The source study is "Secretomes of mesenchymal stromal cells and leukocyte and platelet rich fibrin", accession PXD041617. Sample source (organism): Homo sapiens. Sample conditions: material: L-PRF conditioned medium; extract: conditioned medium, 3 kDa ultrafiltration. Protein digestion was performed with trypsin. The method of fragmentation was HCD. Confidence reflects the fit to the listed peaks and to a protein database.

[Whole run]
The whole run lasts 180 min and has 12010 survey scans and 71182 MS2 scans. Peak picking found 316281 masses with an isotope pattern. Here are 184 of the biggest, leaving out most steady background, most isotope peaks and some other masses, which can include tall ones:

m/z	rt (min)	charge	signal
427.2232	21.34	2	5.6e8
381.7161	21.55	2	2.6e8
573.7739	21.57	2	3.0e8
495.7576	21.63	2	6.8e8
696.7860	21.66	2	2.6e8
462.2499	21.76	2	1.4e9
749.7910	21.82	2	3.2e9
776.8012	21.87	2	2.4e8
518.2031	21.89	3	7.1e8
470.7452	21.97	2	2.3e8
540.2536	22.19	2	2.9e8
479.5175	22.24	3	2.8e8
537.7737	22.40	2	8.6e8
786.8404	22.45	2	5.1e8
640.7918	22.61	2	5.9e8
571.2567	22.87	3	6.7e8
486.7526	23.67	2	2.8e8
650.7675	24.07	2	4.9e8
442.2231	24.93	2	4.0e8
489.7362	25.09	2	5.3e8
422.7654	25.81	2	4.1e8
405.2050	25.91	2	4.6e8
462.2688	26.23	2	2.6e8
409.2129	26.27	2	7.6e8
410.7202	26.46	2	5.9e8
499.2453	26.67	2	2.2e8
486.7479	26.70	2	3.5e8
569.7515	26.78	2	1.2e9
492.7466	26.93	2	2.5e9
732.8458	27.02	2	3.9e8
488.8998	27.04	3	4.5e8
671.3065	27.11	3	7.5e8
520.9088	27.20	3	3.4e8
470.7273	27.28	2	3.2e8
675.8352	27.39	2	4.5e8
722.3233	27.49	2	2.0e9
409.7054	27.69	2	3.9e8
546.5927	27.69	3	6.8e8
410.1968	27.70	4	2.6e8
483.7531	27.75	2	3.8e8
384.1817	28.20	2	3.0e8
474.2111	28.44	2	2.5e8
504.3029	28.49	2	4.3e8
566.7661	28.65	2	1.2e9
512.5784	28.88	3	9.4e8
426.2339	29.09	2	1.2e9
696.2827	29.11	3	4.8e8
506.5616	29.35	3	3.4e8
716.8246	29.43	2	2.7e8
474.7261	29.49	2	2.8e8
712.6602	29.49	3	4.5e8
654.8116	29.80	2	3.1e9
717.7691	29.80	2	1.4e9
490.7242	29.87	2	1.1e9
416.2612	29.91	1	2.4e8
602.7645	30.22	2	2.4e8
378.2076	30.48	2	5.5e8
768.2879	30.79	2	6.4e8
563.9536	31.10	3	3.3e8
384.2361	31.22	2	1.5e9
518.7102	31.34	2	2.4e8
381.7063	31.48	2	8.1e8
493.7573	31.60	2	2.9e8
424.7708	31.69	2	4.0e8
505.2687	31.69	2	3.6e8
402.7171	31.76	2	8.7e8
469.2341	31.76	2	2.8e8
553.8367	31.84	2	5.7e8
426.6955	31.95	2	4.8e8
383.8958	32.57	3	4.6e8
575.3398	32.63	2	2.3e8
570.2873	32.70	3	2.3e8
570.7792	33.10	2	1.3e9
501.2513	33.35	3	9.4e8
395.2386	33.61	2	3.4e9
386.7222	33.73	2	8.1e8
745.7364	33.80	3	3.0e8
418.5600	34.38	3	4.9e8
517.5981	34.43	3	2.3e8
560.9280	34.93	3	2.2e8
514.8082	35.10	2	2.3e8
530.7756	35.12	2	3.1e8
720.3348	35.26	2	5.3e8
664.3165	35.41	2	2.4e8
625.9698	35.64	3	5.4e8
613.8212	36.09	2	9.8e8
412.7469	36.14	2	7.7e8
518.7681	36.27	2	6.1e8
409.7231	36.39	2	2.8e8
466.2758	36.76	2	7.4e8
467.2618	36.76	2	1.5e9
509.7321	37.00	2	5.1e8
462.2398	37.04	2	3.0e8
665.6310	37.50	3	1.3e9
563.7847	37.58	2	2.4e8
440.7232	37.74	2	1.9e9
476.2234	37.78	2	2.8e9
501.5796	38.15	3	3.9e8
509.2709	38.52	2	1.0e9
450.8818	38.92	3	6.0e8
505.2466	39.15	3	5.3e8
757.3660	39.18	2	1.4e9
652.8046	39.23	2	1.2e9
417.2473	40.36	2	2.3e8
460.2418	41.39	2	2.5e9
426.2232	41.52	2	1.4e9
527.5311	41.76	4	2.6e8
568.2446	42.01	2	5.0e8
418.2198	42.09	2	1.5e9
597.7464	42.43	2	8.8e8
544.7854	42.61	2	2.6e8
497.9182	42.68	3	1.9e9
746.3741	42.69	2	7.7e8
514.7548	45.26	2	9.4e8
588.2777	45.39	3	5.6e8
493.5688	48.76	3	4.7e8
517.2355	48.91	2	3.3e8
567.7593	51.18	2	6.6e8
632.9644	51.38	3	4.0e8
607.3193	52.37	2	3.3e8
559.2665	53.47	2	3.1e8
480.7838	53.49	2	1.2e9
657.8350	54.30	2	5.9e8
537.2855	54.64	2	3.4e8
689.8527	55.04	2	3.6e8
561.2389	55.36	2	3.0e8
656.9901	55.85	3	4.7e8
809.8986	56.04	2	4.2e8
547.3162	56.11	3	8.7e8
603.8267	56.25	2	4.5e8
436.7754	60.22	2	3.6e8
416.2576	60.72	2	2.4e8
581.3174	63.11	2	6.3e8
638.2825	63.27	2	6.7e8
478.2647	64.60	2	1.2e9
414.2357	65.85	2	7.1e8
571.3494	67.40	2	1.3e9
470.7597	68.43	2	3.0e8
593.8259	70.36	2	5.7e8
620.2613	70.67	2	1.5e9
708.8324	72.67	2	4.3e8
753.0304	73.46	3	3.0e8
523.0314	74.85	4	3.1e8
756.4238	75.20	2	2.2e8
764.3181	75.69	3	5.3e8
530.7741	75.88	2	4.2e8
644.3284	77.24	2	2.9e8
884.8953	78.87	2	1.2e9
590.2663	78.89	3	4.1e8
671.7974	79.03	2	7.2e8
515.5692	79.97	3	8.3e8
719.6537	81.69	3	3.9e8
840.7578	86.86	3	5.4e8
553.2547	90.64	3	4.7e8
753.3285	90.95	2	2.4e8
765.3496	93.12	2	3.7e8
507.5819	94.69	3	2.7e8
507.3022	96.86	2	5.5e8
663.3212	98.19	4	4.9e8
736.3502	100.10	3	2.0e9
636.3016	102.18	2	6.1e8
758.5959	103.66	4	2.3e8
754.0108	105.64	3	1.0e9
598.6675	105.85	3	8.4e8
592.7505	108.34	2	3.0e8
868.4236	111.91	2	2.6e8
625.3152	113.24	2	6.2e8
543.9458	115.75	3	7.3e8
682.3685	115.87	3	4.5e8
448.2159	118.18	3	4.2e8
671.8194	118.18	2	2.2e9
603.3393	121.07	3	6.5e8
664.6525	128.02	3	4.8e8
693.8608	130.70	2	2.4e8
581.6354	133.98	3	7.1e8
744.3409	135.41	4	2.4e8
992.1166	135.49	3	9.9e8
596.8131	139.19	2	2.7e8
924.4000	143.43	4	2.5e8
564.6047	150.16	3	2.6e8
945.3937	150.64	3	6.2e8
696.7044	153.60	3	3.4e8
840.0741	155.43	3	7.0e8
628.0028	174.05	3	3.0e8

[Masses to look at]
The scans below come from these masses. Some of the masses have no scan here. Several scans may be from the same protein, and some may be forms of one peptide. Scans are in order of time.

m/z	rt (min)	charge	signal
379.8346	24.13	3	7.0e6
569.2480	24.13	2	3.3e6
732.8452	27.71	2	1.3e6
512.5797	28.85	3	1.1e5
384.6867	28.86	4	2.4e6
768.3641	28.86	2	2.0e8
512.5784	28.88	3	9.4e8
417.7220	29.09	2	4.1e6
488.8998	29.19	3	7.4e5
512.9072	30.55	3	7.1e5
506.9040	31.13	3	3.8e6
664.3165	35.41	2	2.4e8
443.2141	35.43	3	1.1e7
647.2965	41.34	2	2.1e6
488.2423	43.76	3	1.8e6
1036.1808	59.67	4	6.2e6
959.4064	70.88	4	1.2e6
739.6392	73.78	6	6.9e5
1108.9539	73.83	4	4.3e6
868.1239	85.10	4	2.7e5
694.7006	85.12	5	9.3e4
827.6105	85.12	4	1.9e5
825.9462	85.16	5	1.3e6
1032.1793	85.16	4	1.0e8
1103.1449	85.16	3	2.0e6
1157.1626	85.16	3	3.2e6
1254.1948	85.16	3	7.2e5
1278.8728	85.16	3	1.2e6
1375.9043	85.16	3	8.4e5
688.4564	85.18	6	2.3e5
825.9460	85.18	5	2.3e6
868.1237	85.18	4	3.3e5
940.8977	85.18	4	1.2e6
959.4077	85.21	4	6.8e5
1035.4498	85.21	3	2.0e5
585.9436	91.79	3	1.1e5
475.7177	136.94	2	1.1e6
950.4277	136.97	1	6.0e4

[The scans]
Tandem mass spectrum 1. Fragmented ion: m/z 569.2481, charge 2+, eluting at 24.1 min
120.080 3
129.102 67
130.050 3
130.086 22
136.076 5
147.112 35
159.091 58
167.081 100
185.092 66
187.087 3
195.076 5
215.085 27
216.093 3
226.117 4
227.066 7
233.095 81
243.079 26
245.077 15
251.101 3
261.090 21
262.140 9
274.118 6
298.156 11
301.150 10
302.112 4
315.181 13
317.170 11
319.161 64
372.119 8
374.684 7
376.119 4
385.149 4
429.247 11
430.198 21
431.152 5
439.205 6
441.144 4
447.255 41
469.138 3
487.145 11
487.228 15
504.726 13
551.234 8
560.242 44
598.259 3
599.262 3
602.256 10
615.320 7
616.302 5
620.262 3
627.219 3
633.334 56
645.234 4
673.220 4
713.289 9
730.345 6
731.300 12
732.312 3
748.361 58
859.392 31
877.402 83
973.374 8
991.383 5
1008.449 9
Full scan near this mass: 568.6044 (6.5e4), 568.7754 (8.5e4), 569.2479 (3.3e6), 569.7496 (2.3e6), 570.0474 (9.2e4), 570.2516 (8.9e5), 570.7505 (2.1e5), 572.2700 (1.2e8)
Explained peaks: 147.112 y1 +K, 262.140 y2 +D, 319.161 y3 +G, 447.255 y4 +K, 633.334 y5 +W, 317.170 y5^2, 748.361 y6 +D, 374.684 y6^2, 877.402 y7 +E, 439.205 y7^2, 1008.449 y8 +M, 504.726 y8^2, 261.090 b2 +EM, 991.383 b8, 129.102 y1-H2O, 130.086 y1-NH3, 301.150 y3-H2O, 429.247 y4-H2O, 615.320 y5-H2O, 616.302 y5-NH3, 730.345 y6-H2O, 859.392 y7-H2O, 430.198 y7-H2O^2, 243.079 b2-H2O, 372.119 b3-H2O, 487.145 b4-H2O, 973.374 b8-H2O, 233.095 a2, 560.242 precursor-H2O^2, 227.066 int. ED-H2O, 245.077 int. ED, 274.118 int. DW-CO, 302.112 int. DW, 315.181 int. WK, 376.119 int. MED, 431.152 int. EDW, 487.228 int. DWKG, 159.091 imm W
Best match: EMEDWKGDK
Confidence: 0.99
Protein: Fibrinogen beta chain (FGB, P02675)

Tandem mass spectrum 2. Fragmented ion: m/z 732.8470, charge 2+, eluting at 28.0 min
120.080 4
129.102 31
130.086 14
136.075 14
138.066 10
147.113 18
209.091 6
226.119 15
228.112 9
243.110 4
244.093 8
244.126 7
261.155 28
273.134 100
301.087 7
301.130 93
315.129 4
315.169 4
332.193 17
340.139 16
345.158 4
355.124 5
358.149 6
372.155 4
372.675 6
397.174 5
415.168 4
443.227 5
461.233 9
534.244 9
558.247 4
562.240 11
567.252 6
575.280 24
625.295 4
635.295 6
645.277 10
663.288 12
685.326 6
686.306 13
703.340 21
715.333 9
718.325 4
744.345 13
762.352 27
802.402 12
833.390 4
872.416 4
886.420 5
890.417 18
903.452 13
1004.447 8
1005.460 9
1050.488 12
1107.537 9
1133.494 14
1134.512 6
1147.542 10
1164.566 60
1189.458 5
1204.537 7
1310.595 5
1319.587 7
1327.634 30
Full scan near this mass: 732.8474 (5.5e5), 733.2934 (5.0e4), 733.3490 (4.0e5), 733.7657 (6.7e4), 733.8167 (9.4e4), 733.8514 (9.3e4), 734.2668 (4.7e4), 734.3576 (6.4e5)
Explained peaks: 147.113 y1 +K, 261.155 y2 +N, 332.193 y3 +A, 461.233 y4 +E, 575.280 y5 +N, 703.340 y6 +Q, 802.402 y7 +V, 903.452 y8 +T, 1107.537 y10 +GF, 1164.566 y11 +G, 1327.634 y12 +Y, 301.130 b2 +HY, 358.149 b3 +G, 415.168 b4 +G, 562.240 b5 +F, 663.288 b6 +T, 762.352 b7 +V, 890.417 b8 +Q, 1004.447 b9 +N, 1133.494 b10 +E, 567.252 b10^2, 1204.537 b11 +A, 129.102 y1-H2O, 130.086 y1-NH3, 244.126 y2-NH3, 315.169 y3-NH3, 443.227 y4-H2O, 558.247 y5-NH3, 685.326 y6-H2O, 686.306 y6-NH3, 886.420 y8-NH3, 1147.542 y11-NH3, 1310.595 y12-NH3, 340.139 b3-H2O, 645.277 b6-H2O, 744.345 b7-H2O, 372.675 b7-H2O^2, 872.416 b8-H2O, 273.134 a2, 534.244 a5, 635.295 a6, 243.110 int. QN, 244.093 int. NE, 315.129 int. NEA, 120.080 imm F, 136.075 imm Y
Best match: HYGGFTVQNEANK
Confidence: 0.99
Protein: Fibrinogen beta chain (FGB, P02675)

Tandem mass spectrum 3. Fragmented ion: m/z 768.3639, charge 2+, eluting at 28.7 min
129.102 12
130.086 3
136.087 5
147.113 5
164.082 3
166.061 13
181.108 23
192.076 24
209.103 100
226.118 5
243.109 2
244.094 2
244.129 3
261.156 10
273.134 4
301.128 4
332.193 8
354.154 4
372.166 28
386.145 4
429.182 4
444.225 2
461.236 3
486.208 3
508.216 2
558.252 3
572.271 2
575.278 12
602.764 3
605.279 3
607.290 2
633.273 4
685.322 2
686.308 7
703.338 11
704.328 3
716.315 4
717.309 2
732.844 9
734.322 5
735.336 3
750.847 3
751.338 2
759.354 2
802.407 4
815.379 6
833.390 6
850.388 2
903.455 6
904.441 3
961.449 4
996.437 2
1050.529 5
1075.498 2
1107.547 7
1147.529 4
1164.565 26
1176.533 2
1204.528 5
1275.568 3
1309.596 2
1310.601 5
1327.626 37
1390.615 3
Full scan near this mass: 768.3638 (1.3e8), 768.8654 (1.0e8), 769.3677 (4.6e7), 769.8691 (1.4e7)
Compared with scan 2, this peptide measures about 71.03 Da heavier. Shared peaks include that scan's y4, y5, y6, y7, y8, y10, y11 and y12. Moved by the same mass: that scan's b2 to 372.166 (b3 here), b3 to 429.182 (b4 here), b4 to 486.208 (b5 here), b5 to 633.273 (b6 here), b6 to 734.322 (b7 here).
Explained peaks: 147.113 y1 +K, 261.156 y2 +N, 332.193 y3 +A, 461.236 y4 +E, 575.278 y5 +N, 703.338 y6 +Q, 802.407 y7 +V, 903.455 y8 +T, 1050.529 y9 +F, 1107.547 y10 +G, 1164.565 y11 +G, 1327.626 y12 +Y, 732.844 y13^2 +H, 209.103 b2 +AH, 372.166 b3 +Y, 429.182 b4 +G, 486.208 b5 +G, 633.273 b6 +F, 734.322 b7 +T, 833.390 b8 +V, 961.449 b9 +Q, 1075.498 b10 +N, 1204.528 b11 +E, 602.764 b11^2, 1275.568 b12 +A, 129.102 y1-H2O, 130.086 y1-NH3, 244.129 y2-NH3, 558.252 y5-NH3, 685.322 y6-H2O, 686.308 y6-NH3, 1147.529 y11-NH3, 1309.596 y12-H2O, 1310.601 y12-NH3, 354.154 b3-H2O, 716.315 b7-H2O, 815.379 b8-H2O, 181.108 a2, 605.279 a6, 759.354 precursor-H2O^2, 243.109 int. QN, 244.094 int. NE, 273.134 int. HY-CO, 301.128 int. HY
Best match: AHYGGFTVQNEANK
Confidence: 0.99
Protein: Fibrinogen beta chain (FGB, P02675)

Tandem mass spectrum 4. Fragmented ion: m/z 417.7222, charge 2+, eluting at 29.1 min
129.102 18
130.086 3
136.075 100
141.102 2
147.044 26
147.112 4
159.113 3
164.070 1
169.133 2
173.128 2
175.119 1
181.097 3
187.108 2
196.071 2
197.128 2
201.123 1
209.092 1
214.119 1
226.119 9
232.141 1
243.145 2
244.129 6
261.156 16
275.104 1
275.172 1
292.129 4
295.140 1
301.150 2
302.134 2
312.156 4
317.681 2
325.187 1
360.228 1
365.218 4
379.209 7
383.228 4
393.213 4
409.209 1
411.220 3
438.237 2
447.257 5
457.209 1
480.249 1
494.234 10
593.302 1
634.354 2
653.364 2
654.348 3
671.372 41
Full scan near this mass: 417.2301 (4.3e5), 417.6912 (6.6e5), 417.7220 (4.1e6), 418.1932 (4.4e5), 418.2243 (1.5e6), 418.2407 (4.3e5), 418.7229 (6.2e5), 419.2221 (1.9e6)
Explained peaks: 147.112 y1 +K, 261.156 y2 +N, 360.228 y3 +V, 447.257 y4 +S, 671.372 y6 +Q[Ammonia-loss]I, 275.104 b2 +YQ[Ammonia-loss], 129.102 y1-H2O, 130.086 y1-NH3, 243.145 y2-H2O, 244.129 y2-NH3, 653.364 y6-H2O, 654.348 y6-NH3, 457.209 b4-H2O, 409.209 precursor-NH3^2, 159.113 int. SV-CO, 173.128 int. IS-CO, 187.108 int. SV, 201.123 int. IS, 214.119 int. VN, 301.150 int. SVN, 312.156 int. Q[Ammonia-loss]IS, 136.075 imm Y
Best match: YQ[Ammonia-loss]ISVNK
Confidence: 0.40
Protein: Fibrinogen beta chain (FGB, P02675), if the peptide is right

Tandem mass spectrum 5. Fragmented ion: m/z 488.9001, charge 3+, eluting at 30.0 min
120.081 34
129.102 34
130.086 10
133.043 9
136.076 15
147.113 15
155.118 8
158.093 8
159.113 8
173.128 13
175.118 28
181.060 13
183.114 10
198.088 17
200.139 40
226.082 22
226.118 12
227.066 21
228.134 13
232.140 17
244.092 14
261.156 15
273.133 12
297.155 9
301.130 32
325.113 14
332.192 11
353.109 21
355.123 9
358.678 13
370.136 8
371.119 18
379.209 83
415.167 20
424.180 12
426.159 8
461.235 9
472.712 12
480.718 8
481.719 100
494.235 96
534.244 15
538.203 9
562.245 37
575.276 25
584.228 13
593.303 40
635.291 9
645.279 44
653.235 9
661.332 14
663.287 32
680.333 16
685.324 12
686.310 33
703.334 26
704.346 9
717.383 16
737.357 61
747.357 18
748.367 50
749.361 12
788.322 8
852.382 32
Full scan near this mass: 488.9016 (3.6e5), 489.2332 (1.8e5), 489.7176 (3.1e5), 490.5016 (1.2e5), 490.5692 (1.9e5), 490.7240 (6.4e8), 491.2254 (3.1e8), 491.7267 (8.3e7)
Same neutral mass as scan 2, in a different charge state, but 2 min later. The peaks in common include scan 2's b5, b6, y1, y2, y3, y4, y5 and y6.
Explained peaks: 147.113 y1 +K, 261.156 y2 +N, 332.192 y3 +A, 461.235 y4 +E, 575.276 y5 +N, 703.334 y6 +Q, 301.130 b2 +HY, 415.167 b4 +GG, 562.245 b5 +F, 663.287 b6 +T, 129.102 y1-H2O, 130.086 y1-NH3, 685.324 y6-H2O, 686.310 y6-NH3, 645.279 b6-H2O, 273.133 a2, 534.244 a5, 635.291 a6, 120.081 imm F, 136.076 imm Y
Best match: HYGGFTVQNEANK
Confidence: 0.99
Protein: Fibrinogen beta chain (FGB, P02675)

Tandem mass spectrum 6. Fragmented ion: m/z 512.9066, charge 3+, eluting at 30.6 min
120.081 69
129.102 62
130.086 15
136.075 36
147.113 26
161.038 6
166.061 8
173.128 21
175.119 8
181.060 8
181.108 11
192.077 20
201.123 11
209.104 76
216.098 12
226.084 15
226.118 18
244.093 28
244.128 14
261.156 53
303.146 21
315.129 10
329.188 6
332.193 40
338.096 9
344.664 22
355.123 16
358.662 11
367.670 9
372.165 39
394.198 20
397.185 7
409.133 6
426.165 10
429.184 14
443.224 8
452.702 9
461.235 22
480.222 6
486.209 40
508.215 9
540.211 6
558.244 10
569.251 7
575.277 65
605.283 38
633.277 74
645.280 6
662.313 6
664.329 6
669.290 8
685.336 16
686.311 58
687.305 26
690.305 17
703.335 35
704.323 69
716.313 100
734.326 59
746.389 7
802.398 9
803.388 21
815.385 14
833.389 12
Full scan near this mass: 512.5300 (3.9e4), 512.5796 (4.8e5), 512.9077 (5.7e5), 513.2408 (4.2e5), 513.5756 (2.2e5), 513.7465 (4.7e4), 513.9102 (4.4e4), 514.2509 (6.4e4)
Against scan 3, the neutral mass is about 0.98 Da heavier. Recurring here: that scan's b6, b7, b8, y1, y2, y3, y4 and y5. Moved by the same mass: that scan's y6 to 704.323, y7 to 803.388.
Explained peaks: 147.113 y1 +K, 261.156 y2 +N, 332.193 y3 +A, 461.235 y4 +E, 575.277 y5 +N, 704.323 y6 +Q[Deamidated], 803.388 y7 +V, 209.104 b2 +AH, 372.165 b3 +Y, 429.184 b4 +G, 486.209 b5 +G, 633.277 b6 +F, 734.326 b7 +T, 367.670 b7^2, 833.389 b8 +V, 129.102 y1-H2O, 130.086 y1-NH3, 244.128 y2-NH3, 443.224 y4-H2O, 558.244 y5-NH3, 686.311 y6-H2O, 716.313 b7-H2O, 358.662 b7-H2O^2, 815.385 b8-H2O, 181.108 a2, 605.283 a6, 173.128 int. TV-CO, 201.123 int. TV, 216.098 int. Q[Deamidated]N-CO, 244.093 int. Q[Deamidated]N, 315.129 int. NEA, 120.081 imm F, 136.075 imm Y
Best match: AHYGGFTVQ[Deamidated]NEANK
Confidence: 0.90
Competing matches: AHYGGFTVQN[Deamidated]EANK (prob. 0.10)
Protein: Fibrinogen beta chain (FGB, P02675)

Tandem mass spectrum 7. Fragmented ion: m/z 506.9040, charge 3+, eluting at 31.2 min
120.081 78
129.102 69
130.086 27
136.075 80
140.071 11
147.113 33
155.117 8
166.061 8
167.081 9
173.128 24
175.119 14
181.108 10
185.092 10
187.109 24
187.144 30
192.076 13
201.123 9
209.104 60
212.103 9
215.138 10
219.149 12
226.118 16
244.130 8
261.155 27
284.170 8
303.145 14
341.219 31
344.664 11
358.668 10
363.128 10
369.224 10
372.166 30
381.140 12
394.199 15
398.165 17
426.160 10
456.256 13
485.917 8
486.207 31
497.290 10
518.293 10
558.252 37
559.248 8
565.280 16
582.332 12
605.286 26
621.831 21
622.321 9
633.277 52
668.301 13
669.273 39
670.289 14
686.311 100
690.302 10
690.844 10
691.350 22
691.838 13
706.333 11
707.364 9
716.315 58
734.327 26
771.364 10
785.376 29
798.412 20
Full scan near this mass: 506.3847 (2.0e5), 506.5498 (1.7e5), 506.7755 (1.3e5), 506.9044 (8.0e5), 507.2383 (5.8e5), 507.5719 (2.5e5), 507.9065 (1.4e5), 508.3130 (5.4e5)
Relative to scan 3, the neutral mass is about 17.02 Da lighter. Recurring here: scan 3's b2, b3, b5, b6, b7, y1 and y2. Moved by the same mass: scan 3's y5 to 558.252, y6 to 686.311, y7 to 785.376.
Explained peaks: 147.113 y1 +K, 261.155 y2 +N, 558.252 y5 +N[Ammonia-loss]EA, 686.311 y6 +Q, 785.376 y7 +V, 209.104 b2 +AH, 372.166 b3 +Y, 486.207 b5 +GG, 633.277 b6 +F, 734.327 b7 +T, 129.102 y1-H2O, 130.086 y1-NH3, 244.130 y2-NH3, 668.301 y6-H2O, 716.315 b7-H2O, 181.108 a2, 605.286 a6, 706.333 a7, 173.128 int. TV-CO, 201.123 int. TV, 426.160 int. QN[Ammonia-loss]EA, 120.081 imm F, 136.075 imm Y
Best match: AHYGGFTVQN[Ammonia-loss]EANK
Confidence: 0.60
Competing matches: AHYGGFTVQNEAN[Ammonia-loss]K (prob. 0.10)
Protein: Fibrinogen beta chain (FGB, P02675), if the peptide is right

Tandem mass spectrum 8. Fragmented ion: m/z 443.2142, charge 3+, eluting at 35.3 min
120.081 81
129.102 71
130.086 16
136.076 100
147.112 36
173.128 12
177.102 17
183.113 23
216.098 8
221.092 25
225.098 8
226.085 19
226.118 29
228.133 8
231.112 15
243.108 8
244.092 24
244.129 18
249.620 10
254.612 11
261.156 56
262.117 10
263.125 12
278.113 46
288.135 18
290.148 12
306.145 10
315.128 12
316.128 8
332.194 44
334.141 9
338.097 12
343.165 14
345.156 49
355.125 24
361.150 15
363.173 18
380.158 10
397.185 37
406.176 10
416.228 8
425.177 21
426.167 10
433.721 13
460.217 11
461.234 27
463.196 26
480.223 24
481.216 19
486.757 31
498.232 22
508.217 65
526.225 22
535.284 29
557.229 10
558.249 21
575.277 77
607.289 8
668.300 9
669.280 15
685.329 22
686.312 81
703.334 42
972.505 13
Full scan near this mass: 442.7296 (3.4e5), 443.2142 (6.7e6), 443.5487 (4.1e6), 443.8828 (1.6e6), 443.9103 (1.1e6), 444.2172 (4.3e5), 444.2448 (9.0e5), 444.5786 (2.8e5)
Relative to scan 5, the neutral mass is about 137.06 Da lighter. The peaks in common include that scan's y1, y2, y3, y4, y5 and y6. Shifted by that mass: scan 5's b4 to 278.113 (b3 here), b5 to 425.177 (b4 here), b6 to 526.225 (b5 here).
Explained peaks: 147.112 y1 +K, 261.156 y2 +N, 332.194 y3 +A, 461.234 y4 +E, 575.277 y5 +N, 703.334 y6 +Q, 221.092 b2 +YG, 278.113 b3 +G, 425.177 b4 +F, 526.225 b5 +T, 129.102 y1-H2O, 130.086 y1-NH3, 244.129 y2-NH3, 558.249 y5-NH3, 685.329 y6-H2O, 686.312 y6-NH3, 343.165 y6-H2O^2, 508.217 b5-H2O, 607.289 b6-H2O, 397.185 a4, 498.232 a5, 216.098 int. NE-CO, 228.133 int. VQ, 243.108 int. QN, 244.092 int. NE, 262.117 int. GGF, 288.135 int. GFT-H2O, 306.145 int. GFT, 315.128 int. NEA, 120.081 imm F, 136.076 imm Y
Best match: YGGFTVQNEANK
Confidence: 0.99
Protein: Fibrinogen beta chain (FGB, P02675)

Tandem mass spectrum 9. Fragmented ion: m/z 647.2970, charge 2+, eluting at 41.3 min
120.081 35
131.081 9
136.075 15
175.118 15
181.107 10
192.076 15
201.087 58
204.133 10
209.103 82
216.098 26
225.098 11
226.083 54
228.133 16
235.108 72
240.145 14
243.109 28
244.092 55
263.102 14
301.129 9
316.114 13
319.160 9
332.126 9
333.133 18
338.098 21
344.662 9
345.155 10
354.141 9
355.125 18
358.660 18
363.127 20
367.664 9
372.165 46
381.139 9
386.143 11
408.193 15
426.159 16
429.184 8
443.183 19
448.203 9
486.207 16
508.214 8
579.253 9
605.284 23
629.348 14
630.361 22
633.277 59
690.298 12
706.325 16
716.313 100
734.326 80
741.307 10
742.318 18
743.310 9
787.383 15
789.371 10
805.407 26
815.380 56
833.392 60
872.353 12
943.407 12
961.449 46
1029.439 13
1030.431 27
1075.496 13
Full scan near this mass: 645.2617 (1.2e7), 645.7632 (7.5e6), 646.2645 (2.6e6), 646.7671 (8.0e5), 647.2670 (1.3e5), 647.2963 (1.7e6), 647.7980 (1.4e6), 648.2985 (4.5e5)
Compared with scan 3, this peptide measures about 242.13 Da lighter. Recurring here: scan 3's b3, b4, b5, b6, b7, b8, b9 and b10.
Explained peaks: 209.103 b2 +AH, 372.165 b3 +Y, 429.184 b4 +G, 486.207 b5 +G, 633.277 b6 +F, 734.326 b7 +T, 367.664 b7^2, 833.392 b8 +V, 961.449 b9 +Q, 1075.496 b10 +N, 201.087 y2-H2O, 316.114 y3-NH3, 443.183 y4-H2O, 716.313 b7-H2O, 358.660 b7-H2O^2, 815.380 b8-H2O, 408.193 b8-H2O^2, 181.107 a2, 605.284 a6, 706.325 a7, 216.098 int. NE-CO, 226.083 int. NE-H2O, 228.133 int. VQ, 243.109 int. QN, 244.092 int. NE, 301.129 int. HY, 120.081 imm F, 136.075 imm Y
Best match: AHYGGFTVQNEA
Confidence: 0.99
Protein: Fibrinogen beta chain (FGB, P02675)

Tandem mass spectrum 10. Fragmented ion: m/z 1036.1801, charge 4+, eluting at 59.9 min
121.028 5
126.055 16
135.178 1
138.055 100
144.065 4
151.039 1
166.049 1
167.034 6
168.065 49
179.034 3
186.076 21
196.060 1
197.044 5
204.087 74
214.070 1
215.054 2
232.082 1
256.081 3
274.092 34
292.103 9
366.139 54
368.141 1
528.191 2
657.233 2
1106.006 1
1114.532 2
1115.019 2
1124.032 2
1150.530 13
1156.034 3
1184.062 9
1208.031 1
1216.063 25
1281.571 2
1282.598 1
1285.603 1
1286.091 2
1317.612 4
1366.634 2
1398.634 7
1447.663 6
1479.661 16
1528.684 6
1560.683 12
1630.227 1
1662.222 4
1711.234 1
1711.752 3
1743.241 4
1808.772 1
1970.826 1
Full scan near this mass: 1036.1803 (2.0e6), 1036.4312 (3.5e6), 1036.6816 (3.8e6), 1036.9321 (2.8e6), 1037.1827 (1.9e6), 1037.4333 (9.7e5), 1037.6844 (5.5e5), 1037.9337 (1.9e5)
Explained peaks: nothing assigned
Best match: no confident match

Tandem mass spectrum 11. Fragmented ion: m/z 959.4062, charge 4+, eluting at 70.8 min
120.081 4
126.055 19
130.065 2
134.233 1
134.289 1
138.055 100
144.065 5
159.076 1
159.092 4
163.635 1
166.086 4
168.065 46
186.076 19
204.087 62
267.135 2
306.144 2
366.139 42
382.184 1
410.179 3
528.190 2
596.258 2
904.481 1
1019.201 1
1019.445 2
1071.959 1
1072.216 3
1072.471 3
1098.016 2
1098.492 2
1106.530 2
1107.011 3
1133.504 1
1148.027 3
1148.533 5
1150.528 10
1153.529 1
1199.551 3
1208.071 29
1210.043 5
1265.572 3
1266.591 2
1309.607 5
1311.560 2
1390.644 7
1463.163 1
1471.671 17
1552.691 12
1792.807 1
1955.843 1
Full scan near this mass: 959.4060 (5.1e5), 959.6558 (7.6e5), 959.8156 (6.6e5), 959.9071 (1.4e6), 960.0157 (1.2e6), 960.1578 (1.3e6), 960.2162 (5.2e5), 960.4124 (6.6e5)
Explained peaks: nothing assigned
Best match: unidentified

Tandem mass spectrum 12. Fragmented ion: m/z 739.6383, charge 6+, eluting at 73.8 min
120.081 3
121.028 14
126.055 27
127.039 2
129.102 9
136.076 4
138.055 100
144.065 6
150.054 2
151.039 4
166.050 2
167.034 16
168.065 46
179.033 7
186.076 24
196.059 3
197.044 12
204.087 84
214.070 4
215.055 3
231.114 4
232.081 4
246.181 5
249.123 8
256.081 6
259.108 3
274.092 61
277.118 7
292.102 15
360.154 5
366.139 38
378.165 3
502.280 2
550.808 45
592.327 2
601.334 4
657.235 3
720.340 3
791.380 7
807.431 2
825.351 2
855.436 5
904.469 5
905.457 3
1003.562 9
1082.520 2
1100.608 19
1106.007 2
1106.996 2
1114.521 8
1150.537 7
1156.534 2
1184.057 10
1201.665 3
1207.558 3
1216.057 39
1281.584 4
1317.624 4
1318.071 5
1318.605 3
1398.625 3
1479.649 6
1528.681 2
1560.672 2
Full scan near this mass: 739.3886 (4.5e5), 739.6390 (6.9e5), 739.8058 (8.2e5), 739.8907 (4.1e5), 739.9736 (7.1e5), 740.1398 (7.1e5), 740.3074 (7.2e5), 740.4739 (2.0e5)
Explained peaks: 720.340 b7, 791.380 b8 +A, 904.469 b9 +L, 1150.537 b11 +MD, 1207.558 b12 +G, 231.114 b4-NH3^2, 138.055 HexNAc fragment oxonium, 144.065 HexNAc fragment oxonium, 168.065 HexNAc-2H2O oxonium, 186.076 HexNAc-H2O oxonium, 204.087 HexNAc oxonium, 274.092 NeuAc-H2O oxonium, 292.102 NeuAc oxonium, 366.139 HexHexNAc oxonium, 657.235 HexHexNAcNeuAc oxonium, 1114.521 Y0^2, 1216.057 Y1^2, 1398.625 Y3^2, 1479.649 Y4^2, 1560.672 Y5^2, 136.076 imm Y
Best match: YRGTAGNALMDGASQLM[Oxidation]GEN[Glycan:HexNAc4Hex5NeuAc2]R
Confidence: 0.90
Protein: Fibrinogen beta chain (FGB, P02675)

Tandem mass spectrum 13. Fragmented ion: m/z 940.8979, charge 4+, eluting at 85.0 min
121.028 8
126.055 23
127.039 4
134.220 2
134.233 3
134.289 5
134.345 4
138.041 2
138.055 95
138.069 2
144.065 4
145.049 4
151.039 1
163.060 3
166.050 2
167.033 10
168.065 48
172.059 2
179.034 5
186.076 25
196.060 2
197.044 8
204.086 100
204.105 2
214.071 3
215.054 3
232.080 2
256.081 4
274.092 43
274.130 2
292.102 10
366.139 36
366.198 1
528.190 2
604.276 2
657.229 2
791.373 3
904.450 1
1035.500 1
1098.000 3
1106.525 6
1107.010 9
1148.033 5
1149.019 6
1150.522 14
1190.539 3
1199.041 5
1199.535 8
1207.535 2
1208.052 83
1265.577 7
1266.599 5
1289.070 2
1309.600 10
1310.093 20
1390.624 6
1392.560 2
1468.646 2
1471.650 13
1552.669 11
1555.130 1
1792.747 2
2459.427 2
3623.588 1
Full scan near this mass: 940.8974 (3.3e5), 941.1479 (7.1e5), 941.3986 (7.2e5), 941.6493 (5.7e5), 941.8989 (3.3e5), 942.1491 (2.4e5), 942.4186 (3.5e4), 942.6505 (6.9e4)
Explained peaks: 791.373 b8, 904.450 b9 +L, 1035.500 b10 +M, 1150.522 b11 +D, 1207.535 b12 +G, 604.276 b12^2, 1190.539 b12-NH3, 138.055 HexNAc fragment oxonium, 144.065 HexNAc fragment oxonium, 168.065 HexNAc-2H2O oxonium, 186.076 HexNAc-H2O oxonium, 204.086 HexNAc oxonium, 274.092 NeuAc-H2O oxonium, 292.102 NeuAc oxonium, 366.139 HexHexNAc oxonium, 528.190 Hex2HexNAc oxonium, 657.229 HexHexNAcNeuAc oxonium, 1289.070 Y1+Fuc^2, 1390.624 Y2+Fuc^2
Best match: YRGTAGNALMDGASQLM[Oxidation]GEN[Glycan:HexNAc3Hex3Fuc1NeuAc1]R
Confidence: 0.90
Protein: Fibrinogen beta chain (FGB, P02675)

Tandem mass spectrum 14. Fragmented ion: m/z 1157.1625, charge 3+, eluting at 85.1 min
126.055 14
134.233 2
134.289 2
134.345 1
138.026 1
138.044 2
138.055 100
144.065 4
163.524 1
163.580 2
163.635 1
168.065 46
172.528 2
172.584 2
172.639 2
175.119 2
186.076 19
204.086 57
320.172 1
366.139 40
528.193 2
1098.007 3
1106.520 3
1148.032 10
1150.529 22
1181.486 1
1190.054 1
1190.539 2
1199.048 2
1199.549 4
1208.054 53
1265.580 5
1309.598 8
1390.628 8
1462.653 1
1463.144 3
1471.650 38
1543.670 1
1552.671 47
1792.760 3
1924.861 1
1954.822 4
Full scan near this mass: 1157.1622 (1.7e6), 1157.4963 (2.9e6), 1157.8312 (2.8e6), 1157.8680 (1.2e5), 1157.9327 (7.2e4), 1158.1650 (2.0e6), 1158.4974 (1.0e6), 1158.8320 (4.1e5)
Explained peaks: nothing assigned
Best match: unidentified

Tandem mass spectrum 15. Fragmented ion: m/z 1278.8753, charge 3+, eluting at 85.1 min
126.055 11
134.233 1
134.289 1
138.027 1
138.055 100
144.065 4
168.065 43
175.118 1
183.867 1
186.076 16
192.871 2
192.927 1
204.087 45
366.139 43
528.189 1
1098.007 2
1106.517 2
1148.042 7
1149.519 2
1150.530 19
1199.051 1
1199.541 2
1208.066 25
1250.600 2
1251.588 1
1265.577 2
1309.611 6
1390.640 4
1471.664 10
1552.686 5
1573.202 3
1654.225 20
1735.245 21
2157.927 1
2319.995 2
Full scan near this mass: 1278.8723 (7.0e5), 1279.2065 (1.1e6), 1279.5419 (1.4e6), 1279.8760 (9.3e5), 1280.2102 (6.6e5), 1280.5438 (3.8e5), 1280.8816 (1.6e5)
Explained peaks: nothing assigned
Best match: none found

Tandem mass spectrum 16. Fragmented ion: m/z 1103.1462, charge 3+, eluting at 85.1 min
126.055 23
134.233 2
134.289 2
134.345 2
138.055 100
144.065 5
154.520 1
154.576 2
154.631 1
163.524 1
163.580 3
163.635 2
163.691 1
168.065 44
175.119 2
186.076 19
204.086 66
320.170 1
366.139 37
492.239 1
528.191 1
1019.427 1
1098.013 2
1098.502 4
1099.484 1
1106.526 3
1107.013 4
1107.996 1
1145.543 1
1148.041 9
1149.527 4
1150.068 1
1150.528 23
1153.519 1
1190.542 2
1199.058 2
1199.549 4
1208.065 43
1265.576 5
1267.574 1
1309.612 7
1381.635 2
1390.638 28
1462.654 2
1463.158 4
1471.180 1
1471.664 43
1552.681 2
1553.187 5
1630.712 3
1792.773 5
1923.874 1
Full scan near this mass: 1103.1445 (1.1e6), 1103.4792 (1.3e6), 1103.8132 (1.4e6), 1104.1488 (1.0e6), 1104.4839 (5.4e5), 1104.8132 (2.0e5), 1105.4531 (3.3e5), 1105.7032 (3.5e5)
Explained peaks: 175.119 y1 +R, 320.170 b2 +YR, 1150.528 b11, 1923.874 b19, 1190.542 b12-NH3, 138.055 HexNAc fragment oxonium, 144.065 HexNAc fragment oxonium, 168.065 HexNAc-2H2O oxonium, 186.076 HexNAc-H2O oxonium, 204.086 HexNAc oxonium, 366.139 HexHexNAc oxonium, 528.191 Hex2HexNAc oxonium, 1106.526 Y0^2, 1208.065 Y1^2, 1309.612 Y2^2, 1390.638 Y3^2, 1471.664 Y4^2, 1552.681 Y5^2, 1553.187 Y5^2 M+1
Best match: YRGTAGNALMDGASQLMGEN[Glycan:HexNAc3Hex3]R
Confidence: 0.90
Protein: Fibrinogen beta chain (FGB, P02675)

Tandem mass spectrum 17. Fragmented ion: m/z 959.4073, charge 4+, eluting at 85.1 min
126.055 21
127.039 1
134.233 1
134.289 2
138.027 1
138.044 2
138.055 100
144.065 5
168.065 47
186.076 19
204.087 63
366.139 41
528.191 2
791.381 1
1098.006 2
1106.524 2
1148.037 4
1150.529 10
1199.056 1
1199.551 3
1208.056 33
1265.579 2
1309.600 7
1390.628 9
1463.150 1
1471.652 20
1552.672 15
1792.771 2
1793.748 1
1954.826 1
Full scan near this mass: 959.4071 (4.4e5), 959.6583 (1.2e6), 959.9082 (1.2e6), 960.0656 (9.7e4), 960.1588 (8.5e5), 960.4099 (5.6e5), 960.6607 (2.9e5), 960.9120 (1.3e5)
Explained peaks: nothing assigned
Best match: none found

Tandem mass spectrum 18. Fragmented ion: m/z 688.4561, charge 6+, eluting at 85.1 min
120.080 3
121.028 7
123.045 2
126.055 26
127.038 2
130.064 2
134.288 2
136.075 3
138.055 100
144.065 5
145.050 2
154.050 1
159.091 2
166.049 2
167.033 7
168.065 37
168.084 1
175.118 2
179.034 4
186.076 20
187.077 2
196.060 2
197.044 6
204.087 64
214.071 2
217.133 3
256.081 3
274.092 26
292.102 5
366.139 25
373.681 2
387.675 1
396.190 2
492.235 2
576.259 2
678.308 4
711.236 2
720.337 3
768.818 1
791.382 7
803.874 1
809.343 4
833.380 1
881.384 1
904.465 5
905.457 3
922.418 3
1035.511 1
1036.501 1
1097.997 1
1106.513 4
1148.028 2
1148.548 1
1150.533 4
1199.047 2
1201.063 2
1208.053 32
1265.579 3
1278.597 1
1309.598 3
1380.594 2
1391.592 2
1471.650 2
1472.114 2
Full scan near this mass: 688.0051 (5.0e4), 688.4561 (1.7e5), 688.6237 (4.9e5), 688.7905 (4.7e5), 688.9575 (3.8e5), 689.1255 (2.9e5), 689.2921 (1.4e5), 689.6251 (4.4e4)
Explained peaks: 175.118 y1 +R, 720.337 b7, 791.382 b8 +A, 396.190 b8^2, 904.465 b9 +L, 1035.511 b10 +M, 1150.533 b11 +D, 1278.597 b13 +GA, 803.874 b16^2 +SQL, 387.675 b8-NH3^2, 138.055 HexNAc fragment oxonium, 144.065 HexNAc fragment oxonium, 168.065 HexNAc-2H2O oxonium, 186.076 HexNAc-H2O oxonium, 204.087 HexNAc oxonium, 274.092 NeuAc-H2O oxonium, 292.102 NeuAc oxonium, 366.139 HexHexNAc oxonium, 1106.513 Y0^2, 1208.053 Y1^2, 1309.598 Y2^2, 1471.650 Y4^2, 136.075 imm Y, 187.077 HexNAc-H2O oxonium M+1
Best match: YRGTAGNALMDGASQLMGEN[Glycan:HexNAc4Hex5NeuAc1]R
Confidence: 0.90
Protein: Fibrinogen beta chain (FGB, P02675)

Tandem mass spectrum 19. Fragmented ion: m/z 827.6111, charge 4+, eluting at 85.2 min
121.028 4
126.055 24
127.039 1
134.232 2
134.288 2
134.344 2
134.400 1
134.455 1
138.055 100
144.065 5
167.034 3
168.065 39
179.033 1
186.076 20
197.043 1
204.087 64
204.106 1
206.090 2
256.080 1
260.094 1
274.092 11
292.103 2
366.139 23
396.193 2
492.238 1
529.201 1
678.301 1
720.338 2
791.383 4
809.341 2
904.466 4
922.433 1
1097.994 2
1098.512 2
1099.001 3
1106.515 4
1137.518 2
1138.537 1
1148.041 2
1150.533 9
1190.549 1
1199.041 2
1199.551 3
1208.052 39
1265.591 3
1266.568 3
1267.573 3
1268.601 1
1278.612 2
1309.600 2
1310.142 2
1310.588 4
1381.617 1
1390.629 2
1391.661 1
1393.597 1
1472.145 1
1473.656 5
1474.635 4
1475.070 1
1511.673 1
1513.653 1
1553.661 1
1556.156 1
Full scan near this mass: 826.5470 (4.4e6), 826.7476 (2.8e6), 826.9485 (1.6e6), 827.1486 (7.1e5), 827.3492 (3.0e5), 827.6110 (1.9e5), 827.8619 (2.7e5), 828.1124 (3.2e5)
Explained peaks: 720.338 b7, 791.383 b8 +A, 396.193 b8^2, 904.466 b9 +L, 1150.533 b11 +MD, 1278.612 b13 +GA, 1190.549 b12-NH3, 138.055 HexNAc fragment oxonium, 144.065 HexNAc fragment oxonium, 168.065 HexNAc-2H2O oxonium, 186.076 HexNAc-H2O oxonium, 204.087 HexNAc oxonium, 366.139 HexHexNAc oxonium, 1106.515 Y0^2, 1208.052 Y1^2, 1309.600 Y2^2, 1390.629 Y3^2
Best match: YRGTAGNALMDGASQLMGENR with an N-glycan of about 1095 Da, composition not settled
Confidence: 0.90
Protein: Fibrinogen beta chain (FGB, P02675)

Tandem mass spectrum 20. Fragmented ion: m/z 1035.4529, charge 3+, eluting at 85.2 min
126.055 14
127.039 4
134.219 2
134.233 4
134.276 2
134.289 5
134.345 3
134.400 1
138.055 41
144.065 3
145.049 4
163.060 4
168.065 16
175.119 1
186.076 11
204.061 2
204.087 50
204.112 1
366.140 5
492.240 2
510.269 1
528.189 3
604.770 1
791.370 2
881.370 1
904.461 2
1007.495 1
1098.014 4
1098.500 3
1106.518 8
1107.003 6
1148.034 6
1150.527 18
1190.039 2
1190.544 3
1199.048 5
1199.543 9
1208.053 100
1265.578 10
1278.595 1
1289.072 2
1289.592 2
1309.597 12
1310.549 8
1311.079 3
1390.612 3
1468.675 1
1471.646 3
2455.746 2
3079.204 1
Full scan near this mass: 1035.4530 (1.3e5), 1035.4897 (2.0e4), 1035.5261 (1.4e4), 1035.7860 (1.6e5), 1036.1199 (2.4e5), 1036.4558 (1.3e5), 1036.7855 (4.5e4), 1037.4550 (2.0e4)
Explained peaks: 175.119 y1 +R, 791.370 b8, 904.461 b9 +L, 1150.527 b11 +MD, 1278.595 b13 +GA, 1190.544 b12-NH3, 138.055 HexNAc fragment oxonium, 144.065 HexNAc fragment oxonium, 168.065 HexNAc-2H2O oxonium, 186.076 HexNAc-H2O oxonium, 204.087 HexNAc oxonium, 366.140 HexHexNAc oxonium, 528.189 Hex2HexNAc oxonium, 1289.072 Y1+Fuc^2, 1390.612 Y2+Fuc^2
Best match: YRGTAGNALMDGASQLM[Oxidation]GEN[Glycan:HexNAc2Hex2Fuc1]R
Confidence: 0.90
Protein: Fibrinogen beta chain (FGB, P02675)

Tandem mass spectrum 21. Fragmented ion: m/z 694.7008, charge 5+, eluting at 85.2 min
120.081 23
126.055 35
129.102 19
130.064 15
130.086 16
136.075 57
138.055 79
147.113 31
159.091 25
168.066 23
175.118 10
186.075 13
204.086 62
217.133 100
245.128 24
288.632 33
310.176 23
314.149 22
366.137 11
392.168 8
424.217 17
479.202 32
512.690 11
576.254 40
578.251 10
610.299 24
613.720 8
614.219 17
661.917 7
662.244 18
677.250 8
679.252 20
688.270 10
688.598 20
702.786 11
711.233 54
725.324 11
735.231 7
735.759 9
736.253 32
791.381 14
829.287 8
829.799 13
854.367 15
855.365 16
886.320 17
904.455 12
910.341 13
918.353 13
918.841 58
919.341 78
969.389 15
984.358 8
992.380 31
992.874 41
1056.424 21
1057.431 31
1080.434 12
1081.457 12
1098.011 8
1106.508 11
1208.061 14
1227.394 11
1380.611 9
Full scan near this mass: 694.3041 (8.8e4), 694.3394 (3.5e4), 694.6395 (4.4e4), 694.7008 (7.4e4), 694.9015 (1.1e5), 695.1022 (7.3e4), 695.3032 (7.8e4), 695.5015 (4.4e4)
Explained peaks: 175.118 y1 +R, 424.217 y7^2, 791.381 b8, 904.455 b9 +L, 138.055 HexNAc fragment oxonium, 168.066 HexNAc-2H2O oxonium, 186.075 HexNAc-H2O oxonium, 204.086 HexNAc oxonium, 366.137 HexHexNAc oxonium, 1106.508 Y0^2, 1208.061 Y1^2, 136.075 imm Y
Best match: YRGTAGNALMDGASQLMGEN[Glycan:HexNAc3Hex4]R
Confidence: 0.90
Protein: Fibrinogen beta chain (FGB, P02675)

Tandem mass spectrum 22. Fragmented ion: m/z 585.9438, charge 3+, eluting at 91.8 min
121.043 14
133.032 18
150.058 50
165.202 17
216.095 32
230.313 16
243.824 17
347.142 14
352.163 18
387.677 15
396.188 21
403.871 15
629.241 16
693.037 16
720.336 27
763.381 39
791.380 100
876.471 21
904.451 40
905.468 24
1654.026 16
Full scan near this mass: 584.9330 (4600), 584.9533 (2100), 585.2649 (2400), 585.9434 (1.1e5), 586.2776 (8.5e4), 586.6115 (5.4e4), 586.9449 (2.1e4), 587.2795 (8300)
Explained peaks: 150.058 y1 +M, 720.336 b7, 791.380 b8 +A, 396.188 b8^2, 904.451 b9 +L, 352.163 b7-NH3^2, 387.677 b8-NH3^2, 763.381 a8, 216.095 int. SQ
Best match: YRGTAGNALMDGASQLM
Confidence: 0.90
Protein: Fibrinogen beta chain (FGB, P02675)

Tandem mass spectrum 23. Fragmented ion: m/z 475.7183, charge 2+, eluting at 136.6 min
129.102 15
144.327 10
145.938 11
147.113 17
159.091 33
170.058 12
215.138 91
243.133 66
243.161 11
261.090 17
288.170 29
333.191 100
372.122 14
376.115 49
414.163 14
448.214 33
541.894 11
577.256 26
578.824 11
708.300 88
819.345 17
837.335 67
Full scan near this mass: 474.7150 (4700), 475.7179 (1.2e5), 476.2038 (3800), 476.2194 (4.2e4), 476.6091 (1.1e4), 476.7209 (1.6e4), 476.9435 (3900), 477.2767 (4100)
Explained peaks: 147.113 y1 +K, 333.191 y2 +W, 448.214 y3 +D, 577.256 y4 +E, 708.300 y5 +M, 837.335 y6 +E, 243.133 b2 +IE, 129.102 y1-H2O, 819.345 y6-H2O, 215.138 a2, 261.090 int. EM, 376.115 int. MED, 159.091 imm W
Best match: IEMEDWK
Confidence: 0.99
Protein: Fibrinogen beta chain (FGB, P02675)

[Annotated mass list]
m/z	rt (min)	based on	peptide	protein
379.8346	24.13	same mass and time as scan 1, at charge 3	EMEDWKGDK	FGB
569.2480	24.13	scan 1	EMEDWKGDK	FGB
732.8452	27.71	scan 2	HYGGFTVQNEANK	FGB
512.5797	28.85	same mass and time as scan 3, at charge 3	AHYGGFTVQNEANK	FGB
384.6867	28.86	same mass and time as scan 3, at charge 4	AHYGGFTVQNEANK	FGB
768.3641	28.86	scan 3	AHYGGFTVQNEANK	FGB
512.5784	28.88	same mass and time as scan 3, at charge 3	AHYGGFTVQNEANK	FGB
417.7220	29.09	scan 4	YQ[Ammonia-loss]ISVNK (only a guess)	FGB, if the peptide is right
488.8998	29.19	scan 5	HYGGFTVQNEANK	FGB
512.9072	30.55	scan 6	AHYGGFTVQ[Deamidated]NEANK (site uncertain)	FGB
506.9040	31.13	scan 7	AHYGGFTVQN[Ammonia-loss]EANK (uncertain)	FGB, if the peptide is right
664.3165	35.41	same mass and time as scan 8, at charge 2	YGGFTVQNEANK	FGB
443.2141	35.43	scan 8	YGGFTVQNEANK	FGB
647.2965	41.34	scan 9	AHYGGFTVQNEA	FGB
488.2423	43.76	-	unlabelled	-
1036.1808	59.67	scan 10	unlabelled	-
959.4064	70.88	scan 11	unlabelled	-
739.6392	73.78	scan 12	YRGTAGNALMDGASQLM[Oxidation]GEN[Glycan:HexNAc4Hex5NeuAc2]R	FGB
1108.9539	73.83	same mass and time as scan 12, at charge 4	YRGTAGNALMDGASQLM[Oxidation]GEN[Glycan:HexNAc4Hex5NeuAc2]R	FGB
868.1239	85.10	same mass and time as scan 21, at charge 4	YRGTAGNALMDGASQLMGEN[Glycan:HexNAc3Hex4]R	FGB
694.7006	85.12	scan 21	YRGTAGNALMDGASQLMGEN[Glycan:HexNAc3Hex4]R	FGB
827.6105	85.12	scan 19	YRGTAGNALMDGASQLMGENR carrying about 1095 Da of N-glycan of unsettled composition	FGB
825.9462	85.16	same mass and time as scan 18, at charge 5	YRGTAGNALMDGASQLMGEN[Glycan:HexNAc4Hex5NeuAc1]R	FGB
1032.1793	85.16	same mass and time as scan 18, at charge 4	YRGTAGNALMDGASQLMGEN[Glycan:HexNAc4Hex5NeuAc1]R	FGB
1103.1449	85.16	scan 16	YRGTAGNALMDGASQLMGEN[Glycan:HexNAc3Hex3]R	FGB
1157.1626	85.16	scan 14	unlabelled	-
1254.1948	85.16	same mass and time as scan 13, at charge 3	YRGTAGNALMDGASQLM[Oxidation]GEN[Glycan:HexNAc3Hex3Fuc1NeuAc1]R	FGB
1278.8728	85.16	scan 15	unlabelled	-
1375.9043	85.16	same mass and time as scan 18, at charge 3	YRGTAGNALMDGASQLMGEN[Glycan:HexNAc4Hex5NeuAc1]R	FGB
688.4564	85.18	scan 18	YRGTAGNALMDGASQLMGEN[Glycan:HexNAc4Hex5NeuAc1]R	FGB
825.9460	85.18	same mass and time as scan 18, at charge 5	YRGTAGNALMDGASQLMGEN[Glycan:HexNAc4Hex5NeuAc1]R	FGB
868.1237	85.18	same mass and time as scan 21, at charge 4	YRGTAGNALMDGASQLMGEN[Glycan:HexNAc3Hex4]R	FGB
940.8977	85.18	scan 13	YRGTAGNALMDGASQLM[Oxidation]GEN[Glycan:HexNAc3Hex3Fuc1NeuAc1]R	FGB
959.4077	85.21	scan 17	unlabelled	-
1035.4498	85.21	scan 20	YRGTAGNALMDGASQLM[Oxidation]GEN[Glycan:HexNAc2Hex2Fuc1]R	FGB
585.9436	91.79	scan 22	YRGTAGNALMDGASQLM	FGB
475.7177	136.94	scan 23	IEMEDWK	FGB
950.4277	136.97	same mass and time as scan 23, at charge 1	IEMEDWK	FGB

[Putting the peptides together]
- Scans 1, 2, 3, 5, 6, 8, 9, 12, 13, 16, 18, 19, 20, 21, 22 and 23: 8 peptides of Fibrinogen beta chain (FGB, P02675). These scans cover residues 342-351, 354-367 and 375-395 of its 491 residues. Scans 4 and 7 may belong here too.